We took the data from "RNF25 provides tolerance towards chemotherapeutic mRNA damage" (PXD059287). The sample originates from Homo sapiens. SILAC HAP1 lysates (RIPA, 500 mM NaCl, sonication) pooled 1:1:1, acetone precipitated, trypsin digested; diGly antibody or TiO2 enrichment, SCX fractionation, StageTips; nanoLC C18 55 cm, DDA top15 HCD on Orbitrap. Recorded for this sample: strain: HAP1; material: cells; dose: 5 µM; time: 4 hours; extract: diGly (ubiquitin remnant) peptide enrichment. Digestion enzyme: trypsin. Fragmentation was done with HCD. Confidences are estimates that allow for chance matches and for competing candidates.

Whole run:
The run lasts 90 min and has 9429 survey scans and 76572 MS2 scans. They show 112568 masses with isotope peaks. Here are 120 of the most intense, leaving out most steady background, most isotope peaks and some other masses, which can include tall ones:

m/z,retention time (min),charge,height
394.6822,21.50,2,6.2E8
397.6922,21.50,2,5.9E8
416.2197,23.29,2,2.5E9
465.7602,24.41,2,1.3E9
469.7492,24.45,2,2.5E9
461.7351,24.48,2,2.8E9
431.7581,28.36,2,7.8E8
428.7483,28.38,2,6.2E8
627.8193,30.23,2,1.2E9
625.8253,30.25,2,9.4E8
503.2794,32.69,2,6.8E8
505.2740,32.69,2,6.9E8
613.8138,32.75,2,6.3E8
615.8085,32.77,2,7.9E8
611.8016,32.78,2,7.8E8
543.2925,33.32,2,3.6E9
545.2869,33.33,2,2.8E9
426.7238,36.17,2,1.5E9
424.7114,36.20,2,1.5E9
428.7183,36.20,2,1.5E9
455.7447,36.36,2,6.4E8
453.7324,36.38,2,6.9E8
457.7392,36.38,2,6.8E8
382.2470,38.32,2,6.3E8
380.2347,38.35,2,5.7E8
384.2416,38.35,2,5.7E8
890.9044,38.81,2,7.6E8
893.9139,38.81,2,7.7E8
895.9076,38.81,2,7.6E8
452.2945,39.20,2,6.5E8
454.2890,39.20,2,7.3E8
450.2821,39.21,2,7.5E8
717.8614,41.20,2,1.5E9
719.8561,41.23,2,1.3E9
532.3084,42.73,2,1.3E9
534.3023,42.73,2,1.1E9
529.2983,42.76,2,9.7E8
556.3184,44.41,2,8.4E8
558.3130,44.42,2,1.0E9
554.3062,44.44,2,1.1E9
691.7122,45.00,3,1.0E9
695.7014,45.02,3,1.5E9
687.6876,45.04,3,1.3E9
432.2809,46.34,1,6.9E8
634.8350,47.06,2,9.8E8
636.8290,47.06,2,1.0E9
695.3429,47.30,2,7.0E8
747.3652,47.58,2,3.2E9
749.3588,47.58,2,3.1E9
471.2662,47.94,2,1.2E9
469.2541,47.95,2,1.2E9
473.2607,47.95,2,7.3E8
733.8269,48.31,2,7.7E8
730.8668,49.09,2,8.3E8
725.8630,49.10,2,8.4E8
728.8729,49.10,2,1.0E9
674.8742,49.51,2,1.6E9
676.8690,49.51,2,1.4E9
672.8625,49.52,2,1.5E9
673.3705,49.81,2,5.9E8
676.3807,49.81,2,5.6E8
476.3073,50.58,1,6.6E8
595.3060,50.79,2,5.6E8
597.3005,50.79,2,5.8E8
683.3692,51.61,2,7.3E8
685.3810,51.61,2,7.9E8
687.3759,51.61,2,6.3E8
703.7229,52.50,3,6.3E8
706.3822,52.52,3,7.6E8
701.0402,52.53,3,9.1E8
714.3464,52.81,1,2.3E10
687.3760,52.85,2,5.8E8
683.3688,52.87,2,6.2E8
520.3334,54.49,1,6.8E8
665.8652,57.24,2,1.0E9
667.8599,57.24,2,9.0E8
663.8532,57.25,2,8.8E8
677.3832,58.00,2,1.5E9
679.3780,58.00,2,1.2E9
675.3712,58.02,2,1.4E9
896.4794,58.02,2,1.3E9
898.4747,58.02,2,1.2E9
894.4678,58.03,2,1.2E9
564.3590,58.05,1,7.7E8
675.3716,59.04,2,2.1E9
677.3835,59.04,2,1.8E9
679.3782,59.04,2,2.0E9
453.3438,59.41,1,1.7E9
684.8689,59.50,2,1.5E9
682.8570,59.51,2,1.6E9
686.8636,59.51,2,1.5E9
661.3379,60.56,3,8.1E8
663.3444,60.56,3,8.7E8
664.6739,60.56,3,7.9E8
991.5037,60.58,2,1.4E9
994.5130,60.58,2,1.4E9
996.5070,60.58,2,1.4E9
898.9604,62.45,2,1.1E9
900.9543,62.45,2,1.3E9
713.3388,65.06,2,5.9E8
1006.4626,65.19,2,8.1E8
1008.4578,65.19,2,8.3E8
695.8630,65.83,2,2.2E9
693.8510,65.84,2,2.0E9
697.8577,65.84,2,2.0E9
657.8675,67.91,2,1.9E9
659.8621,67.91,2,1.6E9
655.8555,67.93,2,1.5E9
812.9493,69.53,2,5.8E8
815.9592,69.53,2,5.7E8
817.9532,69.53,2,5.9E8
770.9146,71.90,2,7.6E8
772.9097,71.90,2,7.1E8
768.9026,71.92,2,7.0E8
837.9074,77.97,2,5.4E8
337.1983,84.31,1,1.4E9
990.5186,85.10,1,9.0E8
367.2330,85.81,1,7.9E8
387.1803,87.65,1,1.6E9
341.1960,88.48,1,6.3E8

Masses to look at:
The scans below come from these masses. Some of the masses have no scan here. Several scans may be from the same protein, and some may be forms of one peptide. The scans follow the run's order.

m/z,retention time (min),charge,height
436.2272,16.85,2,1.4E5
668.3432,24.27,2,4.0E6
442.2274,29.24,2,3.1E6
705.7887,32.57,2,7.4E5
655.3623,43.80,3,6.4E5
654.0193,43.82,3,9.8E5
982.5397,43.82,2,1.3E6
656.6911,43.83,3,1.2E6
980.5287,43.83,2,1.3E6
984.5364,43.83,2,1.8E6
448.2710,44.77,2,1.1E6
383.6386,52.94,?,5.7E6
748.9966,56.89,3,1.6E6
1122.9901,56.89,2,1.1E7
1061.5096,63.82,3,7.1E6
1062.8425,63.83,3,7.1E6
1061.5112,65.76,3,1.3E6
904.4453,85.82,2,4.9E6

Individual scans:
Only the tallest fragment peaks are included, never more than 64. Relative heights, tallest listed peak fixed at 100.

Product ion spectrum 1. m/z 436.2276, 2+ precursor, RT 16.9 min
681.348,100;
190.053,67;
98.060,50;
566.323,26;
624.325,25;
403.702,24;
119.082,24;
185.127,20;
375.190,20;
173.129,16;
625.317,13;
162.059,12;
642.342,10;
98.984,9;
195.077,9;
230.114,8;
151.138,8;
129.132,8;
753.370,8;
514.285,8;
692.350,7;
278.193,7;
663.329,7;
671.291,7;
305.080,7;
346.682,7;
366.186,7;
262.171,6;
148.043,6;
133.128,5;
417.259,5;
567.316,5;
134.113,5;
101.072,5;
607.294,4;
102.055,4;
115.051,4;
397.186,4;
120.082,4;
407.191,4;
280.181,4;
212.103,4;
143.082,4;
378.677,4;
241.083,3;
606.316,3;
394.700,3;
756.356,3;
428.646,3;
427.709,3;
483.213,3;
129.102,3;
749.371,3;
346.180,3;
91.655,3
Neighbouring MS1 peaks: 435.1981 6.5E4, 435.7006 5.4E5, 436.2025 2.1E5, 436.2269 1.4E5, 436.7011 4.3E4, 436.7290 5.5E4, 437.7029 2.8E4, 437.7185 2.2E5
Ranked matches:
  TQQSFEK(+4) (confidence 98%)
Annotated peaks: 624.325 (y5-H2O) | 625.317 (y5-NH3) | 642.342 (y5) | 230.114 (b2) | 151.138 (y1) | 753.370 (y6-NH3) | 514.285 (y4) | 262.171 (y2-H2O) | 133.128 (y1-H2O) | 134.113 (y1-NH3) | 101.072 (immonium Q) | 102.055 (immonium E) | 120.082 (immonium F) | 280.181 (y2) | 212.103 (b2-H2O) | 427.709 (precursor-NH3^2)

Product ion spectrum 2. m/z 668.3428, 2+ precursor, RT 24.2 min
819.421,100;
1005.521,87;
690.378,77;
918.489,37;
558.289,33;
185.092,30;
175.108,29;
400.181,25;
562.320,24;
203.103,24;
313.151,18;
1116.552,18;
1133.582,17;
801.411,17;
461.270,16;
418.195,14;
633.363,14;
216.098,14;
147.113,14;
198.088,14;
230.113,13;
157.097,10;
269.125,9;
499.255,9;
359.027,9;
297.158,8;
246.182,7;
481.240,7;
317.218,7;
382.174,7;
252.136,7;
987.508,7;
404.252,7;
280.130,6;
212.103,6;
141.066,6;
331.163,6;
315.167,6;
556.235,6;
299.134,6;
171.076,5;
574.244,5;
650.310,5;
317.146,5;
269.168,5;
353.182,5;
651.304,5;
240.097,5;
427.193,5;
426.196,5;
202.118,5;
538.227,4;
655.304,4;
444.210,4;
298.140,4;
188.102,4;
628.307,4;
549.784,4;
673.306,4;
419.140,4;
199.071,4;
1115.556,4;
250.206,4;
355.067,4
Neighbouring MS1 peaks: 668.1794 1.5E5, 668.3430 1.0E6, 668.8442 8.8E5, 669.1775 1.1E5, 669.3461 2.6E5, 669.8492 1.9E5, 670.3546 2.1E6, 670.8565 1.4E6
Ranked matches:
  TTQSVEGATGSAVK (confidence 99%)
Annotated peaks: 819.421 (y9) | 1005.521 (y11) | 690.378 (y8) | 918.489 (y10) | 558.289 (y12-H2O^2) | 185.092 (b2-H2O) | 175.108 (a2) | 400.181 (b4-H2O) | 562.320 (y6) | 203.103 (b2) | 313.151 (b3-H2O) | 1116.552 (y12-NH3) | 1133.582 (y12) | 801.411 (y9-H2O) | 461.270 (y5) | 418.195 (b4) | 633.363 (y7) | 216.098 (int. QS) | 147.113 (y1) | 198.088 (int. QS-H2O) | 230.113 (int. TQ) | 499.255 (b5-H2O) | 297.158 (int. QSV-H2O) | 246.182 (y2) | 317.218 (y3) | 987.508 (y11-H2O) | 404.252 (y4) | 212.103 (int. TQ-H2O) | 331.163 (b3) | 315.167 (int. QSV) | 299.134 (int. TQS-H2O) | 317.146 (int. TQS) | 202.118 (int. TQ-CO) | 444.210 (int. QSVE) | 188.102 (int. QS-CO)

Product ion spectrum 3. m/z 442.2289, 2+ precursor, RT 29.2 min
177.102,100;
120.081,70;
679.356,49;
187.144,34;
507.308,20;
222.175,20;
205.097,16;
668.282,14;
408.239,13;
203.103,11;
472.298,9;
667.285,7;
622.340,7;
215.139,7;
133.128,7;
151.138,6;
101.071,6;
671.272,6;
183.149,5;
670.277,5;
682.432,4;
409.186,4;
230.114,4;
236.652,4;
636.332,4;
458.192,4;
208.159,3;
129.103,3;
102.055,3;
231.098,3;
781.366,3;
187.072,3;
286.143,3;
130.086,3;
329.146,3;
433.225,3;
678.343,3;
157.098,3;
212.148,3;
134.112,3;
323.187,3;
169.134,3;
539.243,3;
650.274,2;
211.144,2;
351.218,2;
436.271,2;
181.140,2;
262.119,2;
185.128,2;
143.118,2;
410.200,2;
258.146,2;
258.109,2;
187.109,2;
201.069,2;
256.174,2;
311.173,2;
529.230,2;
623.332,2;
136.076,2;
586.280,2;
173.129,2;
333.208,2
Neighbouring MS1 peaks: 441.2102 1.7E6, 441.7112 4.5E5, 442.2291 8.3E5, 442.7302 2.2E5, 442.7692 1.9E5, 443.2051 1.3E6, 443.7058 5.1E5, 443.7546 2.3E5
Ranked matches:
  GFGDVGEAK(+4) (confidence 99%)
Annotated peaks: 177.102 (a2) | 120.081 (immonium F) | 679.356 (y7) | 507.308 (y5) | 222.175 (y2) | 205.097 (b2) | 408.239 (y4) | 622.340 (y6) | 133.128 (y1-H2O) | 151.138 (y1) | 129.103 (int. VG-CO) | 102.055 (immonium E) | 187.072 (int. GE) | 329.146 (int. GDVG) | 433.225 (precursor-H2O^2) | 157.098 (int. VG) | 134.112 (y1-NH3) | 351.218 (y3) | 262.119 (b3) | 258.109 (int. GEA) | 333.208 (y3-H2O)

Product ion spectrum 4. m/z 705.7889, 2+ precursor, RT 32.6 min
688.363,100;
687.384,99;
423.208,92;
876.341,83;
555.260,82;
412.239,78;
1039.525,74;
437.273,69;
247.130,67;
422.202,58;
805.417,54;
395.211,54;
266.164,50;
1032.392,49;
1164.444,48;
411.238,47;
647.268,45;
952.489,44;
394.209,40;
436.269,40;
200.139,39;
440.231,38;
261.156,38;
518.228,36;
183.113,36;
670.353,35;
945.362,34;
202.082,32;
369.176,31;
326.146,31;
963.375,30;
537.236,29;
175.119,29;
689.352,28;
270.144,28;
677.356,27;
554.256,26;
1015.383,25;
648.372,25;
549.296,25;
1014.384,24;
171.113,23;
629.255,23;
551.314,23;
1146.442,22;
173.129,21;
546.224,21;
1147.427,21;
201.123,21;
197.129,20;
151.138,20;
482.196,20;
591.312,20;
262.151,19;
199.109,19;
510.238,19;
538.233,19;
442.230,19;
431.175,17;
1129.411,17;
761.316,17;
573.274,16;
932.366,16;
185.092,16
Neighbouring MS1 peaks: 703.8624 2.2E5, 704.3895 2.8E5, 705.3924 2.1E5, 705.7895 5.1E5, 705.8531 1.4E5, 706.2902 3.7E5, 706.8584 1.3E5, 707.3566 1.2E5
Ranked matches:
  TPSTMENDSSNLD (confidence 95%)
Annotated peaks: 876.341 (b8) | 247.130 (y2) | 1032.392 (b10-H2O) | 1164.444 (b11) | 647.268 (b6) | 518.228 (b5) | 945.362 (b9-H2O) | 369.176 (b4-H2O) | 963.375 (b9) | 171.113 (a2) | 629.255 (b6-H2O) | 1146.442 (b11-H2O) | 546.224 (int. PSTME) | 1147.427 (b11-NH3) | 199.109 (b2) | 431.175 (y4-NH3) | 761.316 (b7)

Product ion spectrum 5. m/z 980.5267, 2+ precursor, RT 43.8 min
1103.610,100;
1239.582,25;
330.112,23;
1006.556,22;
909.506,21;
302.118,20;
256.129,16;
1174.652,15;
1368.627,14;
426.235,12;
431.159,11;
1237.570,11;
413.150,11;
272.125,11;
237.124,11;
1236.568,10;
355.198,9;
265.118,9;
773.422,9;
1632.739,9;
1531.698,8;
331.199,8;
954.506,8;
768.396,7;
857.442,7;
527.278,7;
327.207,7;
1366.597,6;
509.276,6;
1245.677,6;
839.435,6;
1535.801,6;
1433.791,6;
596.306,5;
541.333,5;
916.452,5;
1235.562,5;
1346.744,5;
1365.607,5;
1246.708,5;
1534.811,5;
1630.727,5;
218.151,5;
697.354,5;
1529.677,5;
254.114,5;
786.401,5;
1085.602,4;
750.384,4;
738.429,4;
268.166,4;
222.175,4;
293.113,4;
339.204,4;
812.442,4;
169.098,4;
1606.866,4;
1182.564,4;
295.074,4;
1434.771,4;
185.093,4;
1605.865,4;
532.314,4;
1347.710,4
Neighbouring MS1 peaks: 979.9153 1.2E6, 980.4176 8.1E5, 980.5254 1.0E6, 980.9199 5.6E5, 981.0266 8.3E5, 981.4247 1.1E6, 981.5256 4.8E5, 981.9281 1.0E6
Ranked matches:
  SPAVATSTAAPPPPSSPLPSK (confidence 99%)
Annotated peaks: 1103.610 (y11) | 1006.556 (y10) | 909.506 (y9) | 256.129 (b3) | 1174.652 (y12) | 426.235 (b5) | 272.125 (int. PSS) | 355.198 (b4) | 331.199 (y3) | 954.506 (b11) | 768.396 (b9-H2O) | 857.442 (b10) | 527.278 (b6) | 509.276 (b6-H2O) | 1245.677 (y13) | 839.435 (b10-H2O) | 1535.801 (y16 iso1) | 1433.791 (y15) | 596.306 (b7-H2O) | 541.333 (y5) | 1346.744 (y14) | 1534.811 (y16) | 697.354 (b8-H2O) | 254.114 (int. PSS-H2O) | 786.401 (b9) | 1085.602 (y11-H2O) | 268.166 (int. PAV) | 339.204 (int. PAVA) | 812.442 (y8) | 169.098 (int. PA) | 1606.866 (y17 iso1) | 185.093 (b2) | 1605.865 (y17)

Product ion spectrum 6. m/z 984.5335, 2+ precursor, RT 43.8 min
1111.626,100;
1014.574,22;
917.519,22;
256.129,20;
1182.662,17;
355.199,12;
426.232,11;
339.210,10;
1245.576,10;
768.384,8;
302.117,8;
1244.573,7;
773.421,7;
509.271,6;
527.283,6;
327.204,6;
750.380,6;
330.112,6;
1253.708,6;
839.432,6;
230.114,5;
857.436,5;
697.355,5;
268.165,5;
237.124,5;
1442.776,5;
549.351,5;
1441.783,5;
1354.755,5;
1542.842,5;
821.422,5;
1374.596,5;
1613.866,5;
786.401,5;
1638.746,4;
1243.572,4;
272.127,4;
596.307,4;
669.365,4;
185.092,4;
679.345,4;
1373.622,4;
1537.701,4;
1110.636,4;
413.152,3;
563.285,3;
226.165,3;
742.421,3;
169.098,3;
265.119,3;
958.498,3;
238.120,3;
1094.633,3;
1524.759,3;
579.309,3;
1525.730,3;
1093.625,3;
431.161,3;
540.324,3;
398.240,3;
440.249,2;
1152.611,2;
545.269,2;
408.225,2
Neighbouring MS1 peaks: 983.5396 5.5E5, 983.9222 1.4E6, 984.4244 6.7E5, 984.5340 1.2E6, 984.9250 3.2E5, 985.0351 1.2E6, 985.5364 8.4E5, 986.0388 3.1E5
Relative to scan 5, the neutral mass is about 8.01 Da heavier. Shared peaks include scan 5's b2, b3, b4, b5, b6, b9 and b10. Moved by the same mass: scan 5's y3 to 339.210, y5 to 549.351, y9 to 917.519, y10 to 1014.574, y11 to 1111.626.
Ranked matches:
  SPAVATSTAAPPPPSSPLPSK(+8) (confidence 99%)
Annotated peaks: 1111.626 (y11) | 1014.574 (y10) | 917.519 (y9) | 256.129 (b3) | 1182.662 (y12) | 355.199 (b4) | 426.232 (b5) | 339.210 (y3) | 768.384 (b9-H2O) | 509.271 (b6-H2O) | 527.283 (b6) | 327.204 (a4) | 1253.708 (y13) | 839.432 (b10-H2O) | 857.436 (b10) | 697.355 (b8-H2O) | 268.165 (int. PAV) | 1442.776 (y15 iso1) | 549.351 (y5) | 1441.783 (y15) | 1354.755 (y14) | 1542.842 (y16) | 1613.866 (y17) | 786.401 (b9) | 272.127 (int. PSS) | 596.307 (b7-H2O) | 669.365 (y14-NH3^2) | 185.092 (b2) | 563.285 (int. PPPPSS) | 169.098 (int. PA) | 238.120 (b3-H2O) | 1094.633 (y11-H2O iso1) | 1093.625 (y11-H2O) | 398.240 (a5) | 440.249 (int. PAVAT) | 408.225 (b5-H2O)

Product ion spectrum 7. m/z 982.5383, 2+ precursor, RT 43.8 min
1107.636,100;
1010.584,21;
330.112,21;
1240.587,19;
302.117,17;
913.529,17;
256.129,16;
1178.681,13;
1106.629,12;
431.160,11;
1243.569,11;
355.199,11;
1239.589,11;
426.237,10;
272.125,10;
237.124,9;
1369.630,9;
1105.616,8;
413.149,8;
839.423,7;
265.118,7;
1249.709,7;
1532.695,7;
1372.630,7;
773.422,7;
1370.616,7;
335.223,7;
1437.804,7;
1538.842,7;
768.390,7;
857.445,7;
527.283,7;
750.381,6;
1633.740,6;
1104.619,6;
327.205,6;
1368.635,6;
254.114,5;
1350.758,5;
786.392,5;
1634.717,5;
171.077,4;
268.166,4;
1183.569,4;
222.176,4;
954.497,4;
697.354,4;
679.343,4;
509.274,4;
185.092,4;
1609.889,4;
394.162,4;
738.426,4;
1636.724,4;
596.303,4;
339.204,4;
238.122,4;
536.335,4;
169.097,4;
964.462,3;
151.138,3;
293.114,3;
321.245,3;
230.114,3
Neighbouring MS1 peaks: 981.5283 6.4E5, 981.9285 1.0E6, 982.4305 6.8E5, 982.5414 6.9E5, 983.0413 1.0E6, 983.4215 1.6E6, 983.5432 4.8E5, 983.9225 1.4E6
Relative to scan 5, the neutral mass is about 4.02 Da heavier. The peaks in common include scan 5's b2, b3, b4, b5, b6, b9, b10 and b11. Shifted by that mass: that scan's y3 to 335.223, y9 to 913.529, y10 to 1010.584, y11 to 1107.636, y12 to 1178.681.
Ranked matches:
  SPAVATSTAAPPPPSSPLPSK(+4) (confidence 99%)
Annotated peaks: 1107.636 (y11) | 1010.584 (y10) | 913.529 (y9) | 256.129 (b3) | 1178.681 (y12) | 355.199 (b4) | 426.237 (b5) | 272.125 (int. PSS) | 839.423 (b10-H2O) | 1249.709 (y13) | 335.223 (y3) | 1437.804 (y15) | 1538.842 (y16) | 768.390 (b9-H2O) | 857.445 (b10) | 527.283 (b6) | 327.205 (a4) | 254.114 (int. PSS-H2O) | 1350.758 (y14) | 786.392 (b9) | 268.166 (int. PAV) | 954.497 (b11) | 697.354 (b8-H2O) | 509.274 (b6-H2O) | 185.092 (b2) | 1609.889 (y17) | 596.303 (b7-H2O) | 339.204 (int. PAVA) | 238.122 (b3-H2O) | 169.097 (int. PA) | 151.138 (y1)

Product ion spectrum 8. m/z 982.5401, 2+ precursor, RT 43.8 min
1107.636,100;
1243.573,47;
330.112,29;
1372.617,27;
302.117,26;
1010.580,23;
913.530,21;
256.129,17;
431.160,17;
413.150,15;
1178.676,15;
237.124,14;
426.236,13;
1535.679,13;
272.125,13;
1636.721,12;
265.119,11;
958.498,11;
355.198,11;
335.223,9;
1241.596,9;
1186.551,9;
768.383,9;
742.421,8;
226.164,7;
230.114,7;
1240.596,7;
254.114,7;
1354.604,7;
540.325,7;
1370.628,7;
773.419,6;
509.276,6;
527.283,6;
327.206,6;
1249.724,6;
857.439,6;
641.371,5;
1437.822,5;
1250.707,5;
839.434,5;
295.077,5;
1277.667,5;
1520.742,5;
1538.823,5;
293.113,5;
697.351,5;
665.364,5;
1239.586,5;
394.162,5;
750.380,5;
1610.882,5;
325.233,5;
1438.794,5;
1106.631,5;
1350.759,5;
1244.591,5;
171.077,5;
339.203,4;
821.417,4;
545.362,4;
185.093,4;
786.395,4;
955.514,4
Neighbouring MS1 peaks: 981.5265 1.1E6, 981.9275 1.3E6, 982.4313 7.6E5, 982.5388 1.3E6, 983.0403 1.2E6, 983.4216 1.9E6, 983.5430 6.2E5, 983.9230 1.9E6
The same precursor as scan 7 and at about the same time. Shared peaks include scan 7's b9, b10, y3, y9, y10, y11, y12 and y14.
Ranked matches:
  SPAVATSTAAPPPPSSPLPSK(+4) (confidence 99%)
Annotated peaks: 1107.636 (y11) | 1010.580 (y10) | 913.530 (y9) | 256.129 (b3) | 1178.676 (y12) | 426.236 (b5) | 272.125 (int. PSS) | 355.198 (b4) | 335.223 (y3) | 768.383 (b9-H2O) | 254.114 (int. PSS-H2O) | 509.276 (b6-H2O) | 527.283 (b6) | 327.206 (a4) | 857.439 (b10) | 839.434 (b10-H2O) | 697.351 (b8-H2O) | 1350.759 (y14) | 339.203 (int. PAVA) | 545.362 (y5) | 185.093 (b2) | 786.395 (b9)

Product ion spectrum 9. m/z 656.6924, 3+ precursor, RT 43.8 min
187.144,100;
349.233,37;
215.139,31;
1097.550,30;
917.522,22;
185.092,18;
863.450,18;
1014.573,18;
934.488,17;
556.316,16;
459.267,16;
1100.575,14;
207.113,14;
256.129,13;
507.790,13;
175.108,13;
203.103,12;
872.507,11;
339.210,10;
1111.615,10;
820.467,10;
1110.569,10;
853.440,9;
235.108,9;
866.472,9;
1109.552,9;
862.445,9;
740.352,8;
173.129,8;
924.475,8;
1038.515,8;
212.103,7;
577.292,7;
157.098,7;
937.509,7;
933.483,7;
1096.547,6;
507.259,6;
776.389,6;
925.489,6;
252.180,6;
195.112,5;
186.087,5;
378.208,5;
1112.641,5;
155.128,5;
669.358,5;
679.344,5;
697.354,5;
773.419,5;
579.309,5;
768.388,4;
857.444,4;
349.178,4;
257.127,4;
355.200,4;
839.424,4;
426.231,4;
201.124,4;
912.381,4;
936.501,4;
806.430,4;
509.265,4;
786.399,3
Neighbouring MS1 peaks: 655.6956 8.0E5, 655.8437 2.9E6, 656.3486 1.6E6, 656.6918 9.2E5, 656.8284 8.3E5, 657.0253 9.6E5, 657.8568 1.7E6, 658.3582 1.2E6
The same neutral mass as scan 6, in a different charge state and at about the same time. Shared peaks include scan 6's b4, b5, b9, b10, y3, y9, y10 and y11.
Ranked matches:
  SPAVATSTAAPPPPSSPLPSK(+8) (confidence 99%)
Annotated peaks: 917.522 (y9) | 185.092 (b2) | 1014.573 (y10) | 556.316 (y11^2) | 459.267 (y9^2) | 256.129 (b3) | 507.790 (y10^2) | 339.210 (y3) | 1111.615 (y11) | 820.467 (y8) | 157.098 (a2) | 155.128 (y1) | 669.358 (y14-NH3^2) | 697.354 (b8-H2O) | 768.388 (b9-H2O) | 857.444 (b10) | 355.200 (b4) | 839.424 (b10-H2O) | 426.231 (b5) | 786.399 (b9)

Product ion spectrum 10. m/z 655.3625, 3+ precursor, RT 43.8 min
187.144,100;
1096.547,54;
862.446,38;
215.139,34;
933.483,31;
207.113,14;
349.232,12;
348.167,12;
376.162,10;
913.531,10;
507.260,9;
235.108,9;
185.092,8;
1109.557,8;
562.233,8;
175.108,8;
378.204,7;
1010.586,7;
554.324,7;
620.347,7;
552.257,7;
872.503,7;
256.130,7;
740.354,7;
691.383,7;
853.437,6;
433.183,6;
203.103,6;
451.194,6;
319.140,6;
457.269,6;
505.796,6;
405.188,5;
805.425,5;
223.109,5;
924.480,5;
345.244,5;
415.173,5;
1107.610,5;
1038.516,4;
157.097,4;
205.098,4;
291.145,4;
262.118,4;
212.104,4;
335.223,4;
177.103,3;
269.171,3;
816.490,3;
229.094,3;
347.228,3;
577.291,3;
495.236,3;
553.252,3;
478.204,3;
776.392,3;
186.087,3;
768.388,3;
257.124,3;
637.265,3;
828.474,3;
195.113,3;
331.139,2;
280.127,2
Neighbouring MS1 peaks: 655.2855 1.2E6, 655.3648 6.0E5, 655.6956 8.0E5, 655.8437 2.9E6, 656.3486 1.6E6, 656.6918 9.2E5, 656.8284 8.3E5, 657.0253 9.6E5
The same neutral mass as scan 8, at another charge and at about the same time. The peaks in common include scan 8's b2, b3, y3, y9 and y10.
Ranked matches:
  SPAVATSTAAPPPPSSPLPSK(+4) (confidence 80%)
  anything else (confidence 20%)
Annotated peaks: 913.531 (y9) | 185.092 (b2) | 1010.586 (y10) | 554.324 (y11^2) | 256.130 (b3) | 457.269 (y9^2) | 505.796 (y10^2) | 157.097 (a2) | 335.223 (y3) | 768.388 (b9-H2O)

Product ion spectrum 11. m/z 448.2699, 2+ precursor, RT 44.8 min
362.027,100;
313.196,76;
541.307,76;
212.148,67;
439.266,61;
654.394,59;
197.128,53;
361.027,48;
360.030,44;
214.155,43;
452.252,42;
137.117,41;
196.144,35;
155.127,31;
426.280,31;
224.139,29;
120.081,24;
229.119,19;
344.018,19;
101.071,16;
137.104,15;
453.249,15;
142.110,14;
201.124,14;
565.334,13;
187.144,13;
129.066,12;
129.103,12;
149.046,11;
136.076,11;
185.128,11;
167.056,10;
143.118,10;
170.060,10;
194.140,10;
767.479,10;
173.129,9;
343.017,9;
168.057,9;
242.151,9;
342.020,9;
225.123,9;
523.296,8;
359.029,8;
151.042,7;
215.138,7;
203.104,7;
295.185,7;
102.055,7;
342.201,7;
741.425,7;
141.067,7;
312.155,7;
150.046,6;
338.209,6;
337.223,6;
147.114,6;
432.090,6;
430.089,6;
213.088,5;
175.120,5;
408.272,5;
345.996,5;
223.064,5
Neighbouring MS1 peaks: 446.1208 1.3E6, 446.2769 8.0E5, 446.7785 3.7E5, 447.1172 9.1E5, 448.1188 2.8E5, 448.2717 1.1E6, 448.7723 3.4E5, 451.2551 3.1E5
Ranked matches:
  QLIDITGK(+8) (confidence 99%)
Annotated peaks: 313.196 (y3) | 541.307 (y5) | 212.148 (y2) | 439.266 (precursor-H2O^2) | 654.394 (y6) | 197.128 (int. IT-H2O) | 214.155 (a2) | 452.252 (b4-H2O) | 137.117 (y1-H2O) | 155.127 (y1) | 426.280 (y4) | 224.139 (b2-H2O) | 229.119 (int. ID) | 101.071 (a1) | 201.124 (int. ID-CO) | 565.334 (b5-H2O) | 187.144 (int. IT-CO) | 194.140 (y2-H2O) | 767.479 (y7) | 242.151 (b2) | 225.123 (b2-NH3) | 523.296 (y5-H2O) | 215.138 (int. IT) | 295.185 (y3-H2O) | 342.201 (int. LID) | 741.425 (b7) | 338.209 (b3-NH3) | 337.223 (b3-H2O) | 408.272 (y4-H2O)

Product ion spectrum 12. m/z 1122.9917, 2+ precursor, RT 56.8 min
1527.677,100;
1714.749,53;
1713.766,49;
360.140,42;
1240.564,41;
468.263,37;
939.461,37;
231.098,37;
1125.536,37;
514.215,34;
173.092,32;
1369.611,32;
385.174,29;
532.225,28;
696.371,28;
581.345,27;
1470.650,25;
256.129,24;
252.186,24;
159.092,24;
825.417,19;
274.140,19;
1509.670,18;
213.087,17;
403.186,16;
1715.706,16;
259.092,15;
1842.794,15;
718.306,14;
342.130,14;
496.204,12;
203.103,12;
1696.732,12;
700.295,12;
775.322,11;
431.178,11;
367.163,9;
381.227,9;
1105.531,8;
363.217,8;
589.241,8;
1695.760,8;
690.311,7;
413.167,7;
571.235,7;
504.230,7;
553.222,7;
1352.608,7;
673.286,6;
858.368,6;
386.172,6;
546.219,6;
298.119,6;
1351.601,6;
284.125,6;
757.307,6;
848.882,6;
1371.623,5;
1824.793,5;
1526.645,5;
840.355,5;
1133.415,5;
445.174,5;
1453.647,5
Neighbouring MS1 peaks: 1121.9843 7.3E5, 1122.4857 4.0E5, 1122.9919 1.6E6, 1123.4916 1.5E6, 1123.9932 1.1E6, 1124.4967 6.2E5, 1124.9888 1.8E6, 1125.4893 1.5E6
Ranked matches:
  TATEEWGTEDWNEDLSETK(+4) (confidence 99%)
Annotated peaks: 1527.677 (y13) | 1713.766 (y14) | 360.140 (int. TEE) | 1240.564 (y10) | 468.263 (y4) | 939.461 (y8) | 231.098 (int. TE) | 1125.536 (y9) | 514.215 (b5-H2O) | 173.092 (b2) | 1369.611 (y11) | 385.174 (b4-H2O) | 532.225 (b5) | 696.371 (y6) | 581.345 (y5) | 1470.650 (y12) | 256.129 (b3-H2O) | 252.186 (y2) | 159.092 (immonium W) | 825.417 (y7) | 274.140 (b3) | 1509.670 (y13-H2O) | 213.087 (int. TE-H2O) | 403.186 (b4) | 259.092 (int. EE) | 1842.794 (y15) | 718.306 (b6) | 342.130 (int. TEE-H2O) | 203.103 (int. TE-CO) | 1696.732 (y14-NH3) | 700.295 (b6-H2O) | 775.322 (b7) | 431.178 (int. ATEE) | 381.227 (y3) | 363.217 (y3-H2O) | 1695.760 (y14-H2O) | 690.311 (a6) | 504.230 (a5) | 1352.608 (y11-H2O iso1) | 858.368 (b8-H2O) | 546.219 (int. TEEW) | 1351.601 (y11-H2O) | 1824.793 (y15-H2O) | 445.174 (int. EEW)

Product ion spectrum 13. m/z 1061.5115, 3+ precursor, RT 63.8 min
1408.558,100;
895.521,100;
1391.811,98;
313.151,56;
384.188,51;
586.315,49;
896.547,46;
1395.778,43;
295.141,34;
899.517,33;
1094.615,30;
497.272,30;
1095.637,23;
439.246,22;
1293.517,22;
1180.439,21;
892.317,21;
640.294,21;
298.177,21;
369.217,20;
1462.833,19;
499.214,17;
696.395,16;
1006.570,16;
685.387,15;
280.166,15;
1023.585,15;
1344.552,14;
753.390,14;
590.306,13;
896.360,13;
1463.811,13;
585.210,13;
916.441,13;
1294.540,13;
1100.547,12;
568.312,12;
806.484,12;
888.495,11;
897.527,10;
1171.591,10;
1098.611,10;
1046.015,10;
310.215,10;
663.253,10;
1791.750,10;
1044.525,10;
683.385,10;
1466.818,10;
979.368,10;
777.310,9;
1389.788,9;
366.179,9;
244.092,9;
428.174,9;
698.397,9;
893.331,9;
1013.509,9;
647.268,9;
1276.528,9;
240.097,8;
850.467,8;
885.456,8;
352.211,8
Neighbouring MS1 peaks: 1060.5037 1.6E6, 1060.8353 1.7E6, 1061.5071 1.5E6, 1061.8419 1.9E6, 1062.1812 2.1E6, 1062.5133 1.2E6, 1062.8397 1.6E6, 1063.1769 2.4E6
Ranked matches:
  TPSTM(ox)ENDSSNLDPSQAPSLAQPLVFSNSK(+4) (confidence 98%)
Annotated peaks: 1408.558 (b13) | 895.521 (y8) | 313.151 (int. PSQ) | 384.188 (int. PSQA) | 586.315 (y5) | 295.141 (int. PSQ-H2O) | 1094.615 (y10) | 497.272 (int. PSLAQ) | 439.246 (y4) | 1293.517 (b12) | 1180.439 (b11) | 298.177 (int. PSL) | 369.217 (int. APSL) | 1462.833 (y14) | 696.395 (y13^2) | 1006.570 (y9-NH3) | 685.387 (y6) | 280.166 (int. PSL-H2O) | 1023.585 (y9) | 1344.552 (b13-CH4SO) | 568.312 (y5-H2O) | 310.215 (int. PLV) | 663.253 (b6) | 1791.750 (b17) | 979.368 (b9) | 777.310 (b7) | 352.211 (y3)

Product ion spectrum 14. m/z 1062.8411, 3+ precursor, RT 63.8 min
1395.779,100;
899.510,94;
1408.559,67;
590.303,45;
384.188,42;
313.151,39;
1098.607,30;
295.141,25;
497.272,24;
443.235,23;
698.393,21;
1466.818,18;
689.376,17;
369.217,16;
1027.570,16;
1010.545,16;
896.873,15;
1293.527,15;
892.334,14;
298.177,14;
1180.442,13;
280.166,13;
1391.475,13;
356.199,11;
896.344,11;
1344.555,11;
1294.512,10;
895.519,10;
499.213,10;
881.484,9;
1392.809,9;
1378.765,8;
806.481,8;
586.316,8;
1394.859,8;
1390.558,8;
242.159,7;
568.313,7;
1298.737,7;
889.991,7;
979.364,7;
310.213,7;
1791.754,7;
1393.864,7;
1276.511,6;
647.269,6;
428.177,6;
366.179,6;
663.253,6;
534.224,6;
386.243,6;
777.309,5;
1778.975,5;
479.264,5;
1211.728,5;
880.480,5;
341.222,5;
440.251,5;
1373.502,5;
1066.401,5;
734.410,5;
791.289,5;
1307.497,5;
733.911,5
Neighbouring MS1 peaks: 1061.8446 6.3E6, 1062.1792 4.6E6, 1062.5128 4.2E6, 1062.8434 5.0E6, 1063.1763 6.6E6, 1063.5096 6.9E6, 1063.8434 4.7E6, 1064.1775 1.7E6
Against scan 13, this peptide measures about 3.99 Da heavier. The peaks in common include that scan's b7, b9, b11, b12, b13 and b17. Shifted by that mass: that scan's y3 to 356.199, y4 to 443.235, y5 to 590.303, y6 to 689.376, y8 to 899.510.
Ranked matches:
  TPSTM(ox)ENDSSNLDPSQAPSLAQPLVFSNSK(+8) (confidence 98%)
Annotated peaks: 1395.779 (y13) | 899.510 (y8) | 1408.559 (b13) | 590.303 (y5) | 384.188 (int. PSQA) | 313.151 (int. PSQ) | 1098.607 (y10) | 295.141 (int. PSQ-H2O) | 497.272 (int. PSLAQ) | 443.235 (y4) | 698.393 (y13^2) | 1466.818 (y14) | 689.376 (y6) | 369.217 (int. APSL) | 1027.570 (y9) | 1010.545 (y9-NH3) | 1293.527 (b12) | 892.334 (b8) | 298.177 (int. PSL) | 1180.442 (b11) | 280.166 (int. PSL-H2O) | 356.199 (y3) | 1344.555 (b13-CH4SO) | 881.484 (y8-H2O) | 1378.765 (y13-NH3) | 1390.558 (b13-H2O) | 242.159 (y2) | 1298.737 (y12) | 889.991 (y17^2) | 979.364 (b9) | 310.213 (int. PLV) | 1791.754 (b17) | 1276.511 (b12-NH3) | 428.177 (int. DPSQ) | 534.224 (b5) | 777.309 (b7) | 1778.975 (y17) | 1066.401 (b10) | 734.410 (y14^2 iso1) | 733.911 (y14^2)

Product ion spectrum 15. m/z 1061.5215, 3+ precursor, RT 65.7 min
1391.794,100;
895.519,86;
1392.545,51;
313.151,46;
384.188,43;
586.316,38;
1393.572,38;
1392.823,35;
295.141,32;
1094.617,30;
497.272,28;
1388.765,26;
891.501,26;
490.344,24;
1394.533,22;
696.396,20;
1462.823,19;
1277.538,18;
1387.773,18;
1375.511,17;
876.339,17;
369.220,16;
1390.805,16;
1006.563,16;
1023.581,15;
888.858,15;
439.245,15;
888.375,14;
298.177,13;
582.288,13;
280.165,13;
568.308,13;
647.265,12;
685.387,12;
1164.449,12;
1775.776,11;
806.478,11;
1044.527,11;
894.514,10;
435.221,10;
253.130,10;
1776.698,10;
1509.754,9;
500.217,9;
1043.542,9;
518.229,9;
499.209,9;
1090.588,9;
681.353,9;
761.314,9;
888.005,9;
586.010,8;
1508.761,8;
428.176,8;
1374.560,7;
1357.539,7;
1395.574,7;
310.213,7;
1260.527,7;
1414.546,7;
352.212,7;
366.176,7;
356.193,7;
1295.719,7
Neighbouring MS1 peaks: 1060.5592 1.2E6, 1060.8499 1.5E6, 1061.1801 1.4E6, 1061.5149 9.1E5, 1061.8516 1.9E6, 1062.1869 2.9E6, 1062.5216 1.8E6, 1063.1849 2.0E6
Same precursor as scan 13, but 2 min later. A modification may sit on another residue here, which would move the fragments between the two sites. The peaks in common include scan 13's y4, y5, y6, y8, y9, y10, y13^2 and y14.
Ranked matches:
  TPSTMENDSSNLDP(ox)SQAPSLAQPLVFSNSK(+4) (confidence 90%)
Annotated peaks: 1391.794 (y13) | 895.519 (y8) | 384.188 (int. SQAP) | 586.316 (y5) | 1094.617 (y10) | 497.272 (int. PSLAQ) | 696.396 (y13^2) | 1462.823 (y14) | 1277.538 (b12) | 876.339 (b8) | 1006.563 (y9-NH3) | 1023.581 (y9) | 439.245 (y4) | 298.177 (int. PSL) | 280.165 (int. PSL-H2O) | 568.308 (y5-H2O) | 647.265 (b6) | 685.387 (y6) | 1164.449 (b11) | 500.217 (b5-H2O) | 518.229 (b5) | 761.314 (b7) | 1374.560 (b13-H2O) | 310.213 (int. PLV) | 352.212 (y3)

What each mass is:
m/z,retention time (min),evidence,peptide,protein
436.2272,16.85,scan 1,TQQSFEK(+4),UBAP2L
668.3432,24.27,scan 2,TTQSVEGATGSAVK,UBAP2L
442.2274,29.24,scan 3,GFGDVGEAK(+4),UBAP2L
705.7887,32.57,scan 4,TPSTMENDSSNLD,UBAP2L
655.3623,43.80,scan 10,SPAVATSTAAPPPPSSPLPSK(+4) (uncertain),"UBAP2L, if the peptide is right"
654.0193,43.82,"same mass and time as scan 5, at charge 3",SPAVATSTAAPPPPSSPLPSK,UBAP2L
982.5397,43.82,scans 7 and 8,SPAVATSTAAPPPPSSPLPSK(+4),UBAP2L
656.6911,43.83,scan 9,SPAVATSTAAPPPPSSPLPSK(+8),UBAP2L
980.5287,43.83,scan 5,SPAVATSTAAPPPPSSPLPSK,UBAP2L
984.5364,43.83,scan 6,SPAVATSTAAPPPPSSPLPSK(+8),UBAP2L
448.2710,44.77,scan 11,QLIDITGK(+8),UBAP2L
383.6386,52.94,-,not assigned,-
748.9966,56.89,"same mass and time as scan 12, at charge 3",TATEEWGTEDWNEDLSETK(+4),UBAP2L
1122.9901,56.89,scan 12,TATEEWGTEDWNEDLSETK(+4),UBAP2L
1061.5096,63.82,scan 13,TPSTM(ox)ENDSSNLDPSQAPSLAQPLVFSNSK(+4),UBAP2L
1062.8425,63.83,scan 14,TPSTM(ox)ENDSSNLDPSQAPSLAQPLVFSNSK(+8),UBAP2L
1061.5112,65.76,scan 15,TPSTMENDSSNLDP(ox)SQAPSLAQPLVFSNSK(+4),UBAP2L
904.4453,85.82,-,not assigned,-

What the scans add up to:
- Scans 1, 2, 3, 4, 5, 6, 7, 8, 9, 11, 12, 13, 14 and 15: 8 peptides of Ubiquitin-associated protein 2-like (UBAP2L, Q14157). These scans cover residues 56-63, 239-257, 291-320, 345-353, 439-459, 631-644 and 989-995 of its 1087 residues. Scan 10 may belong here too.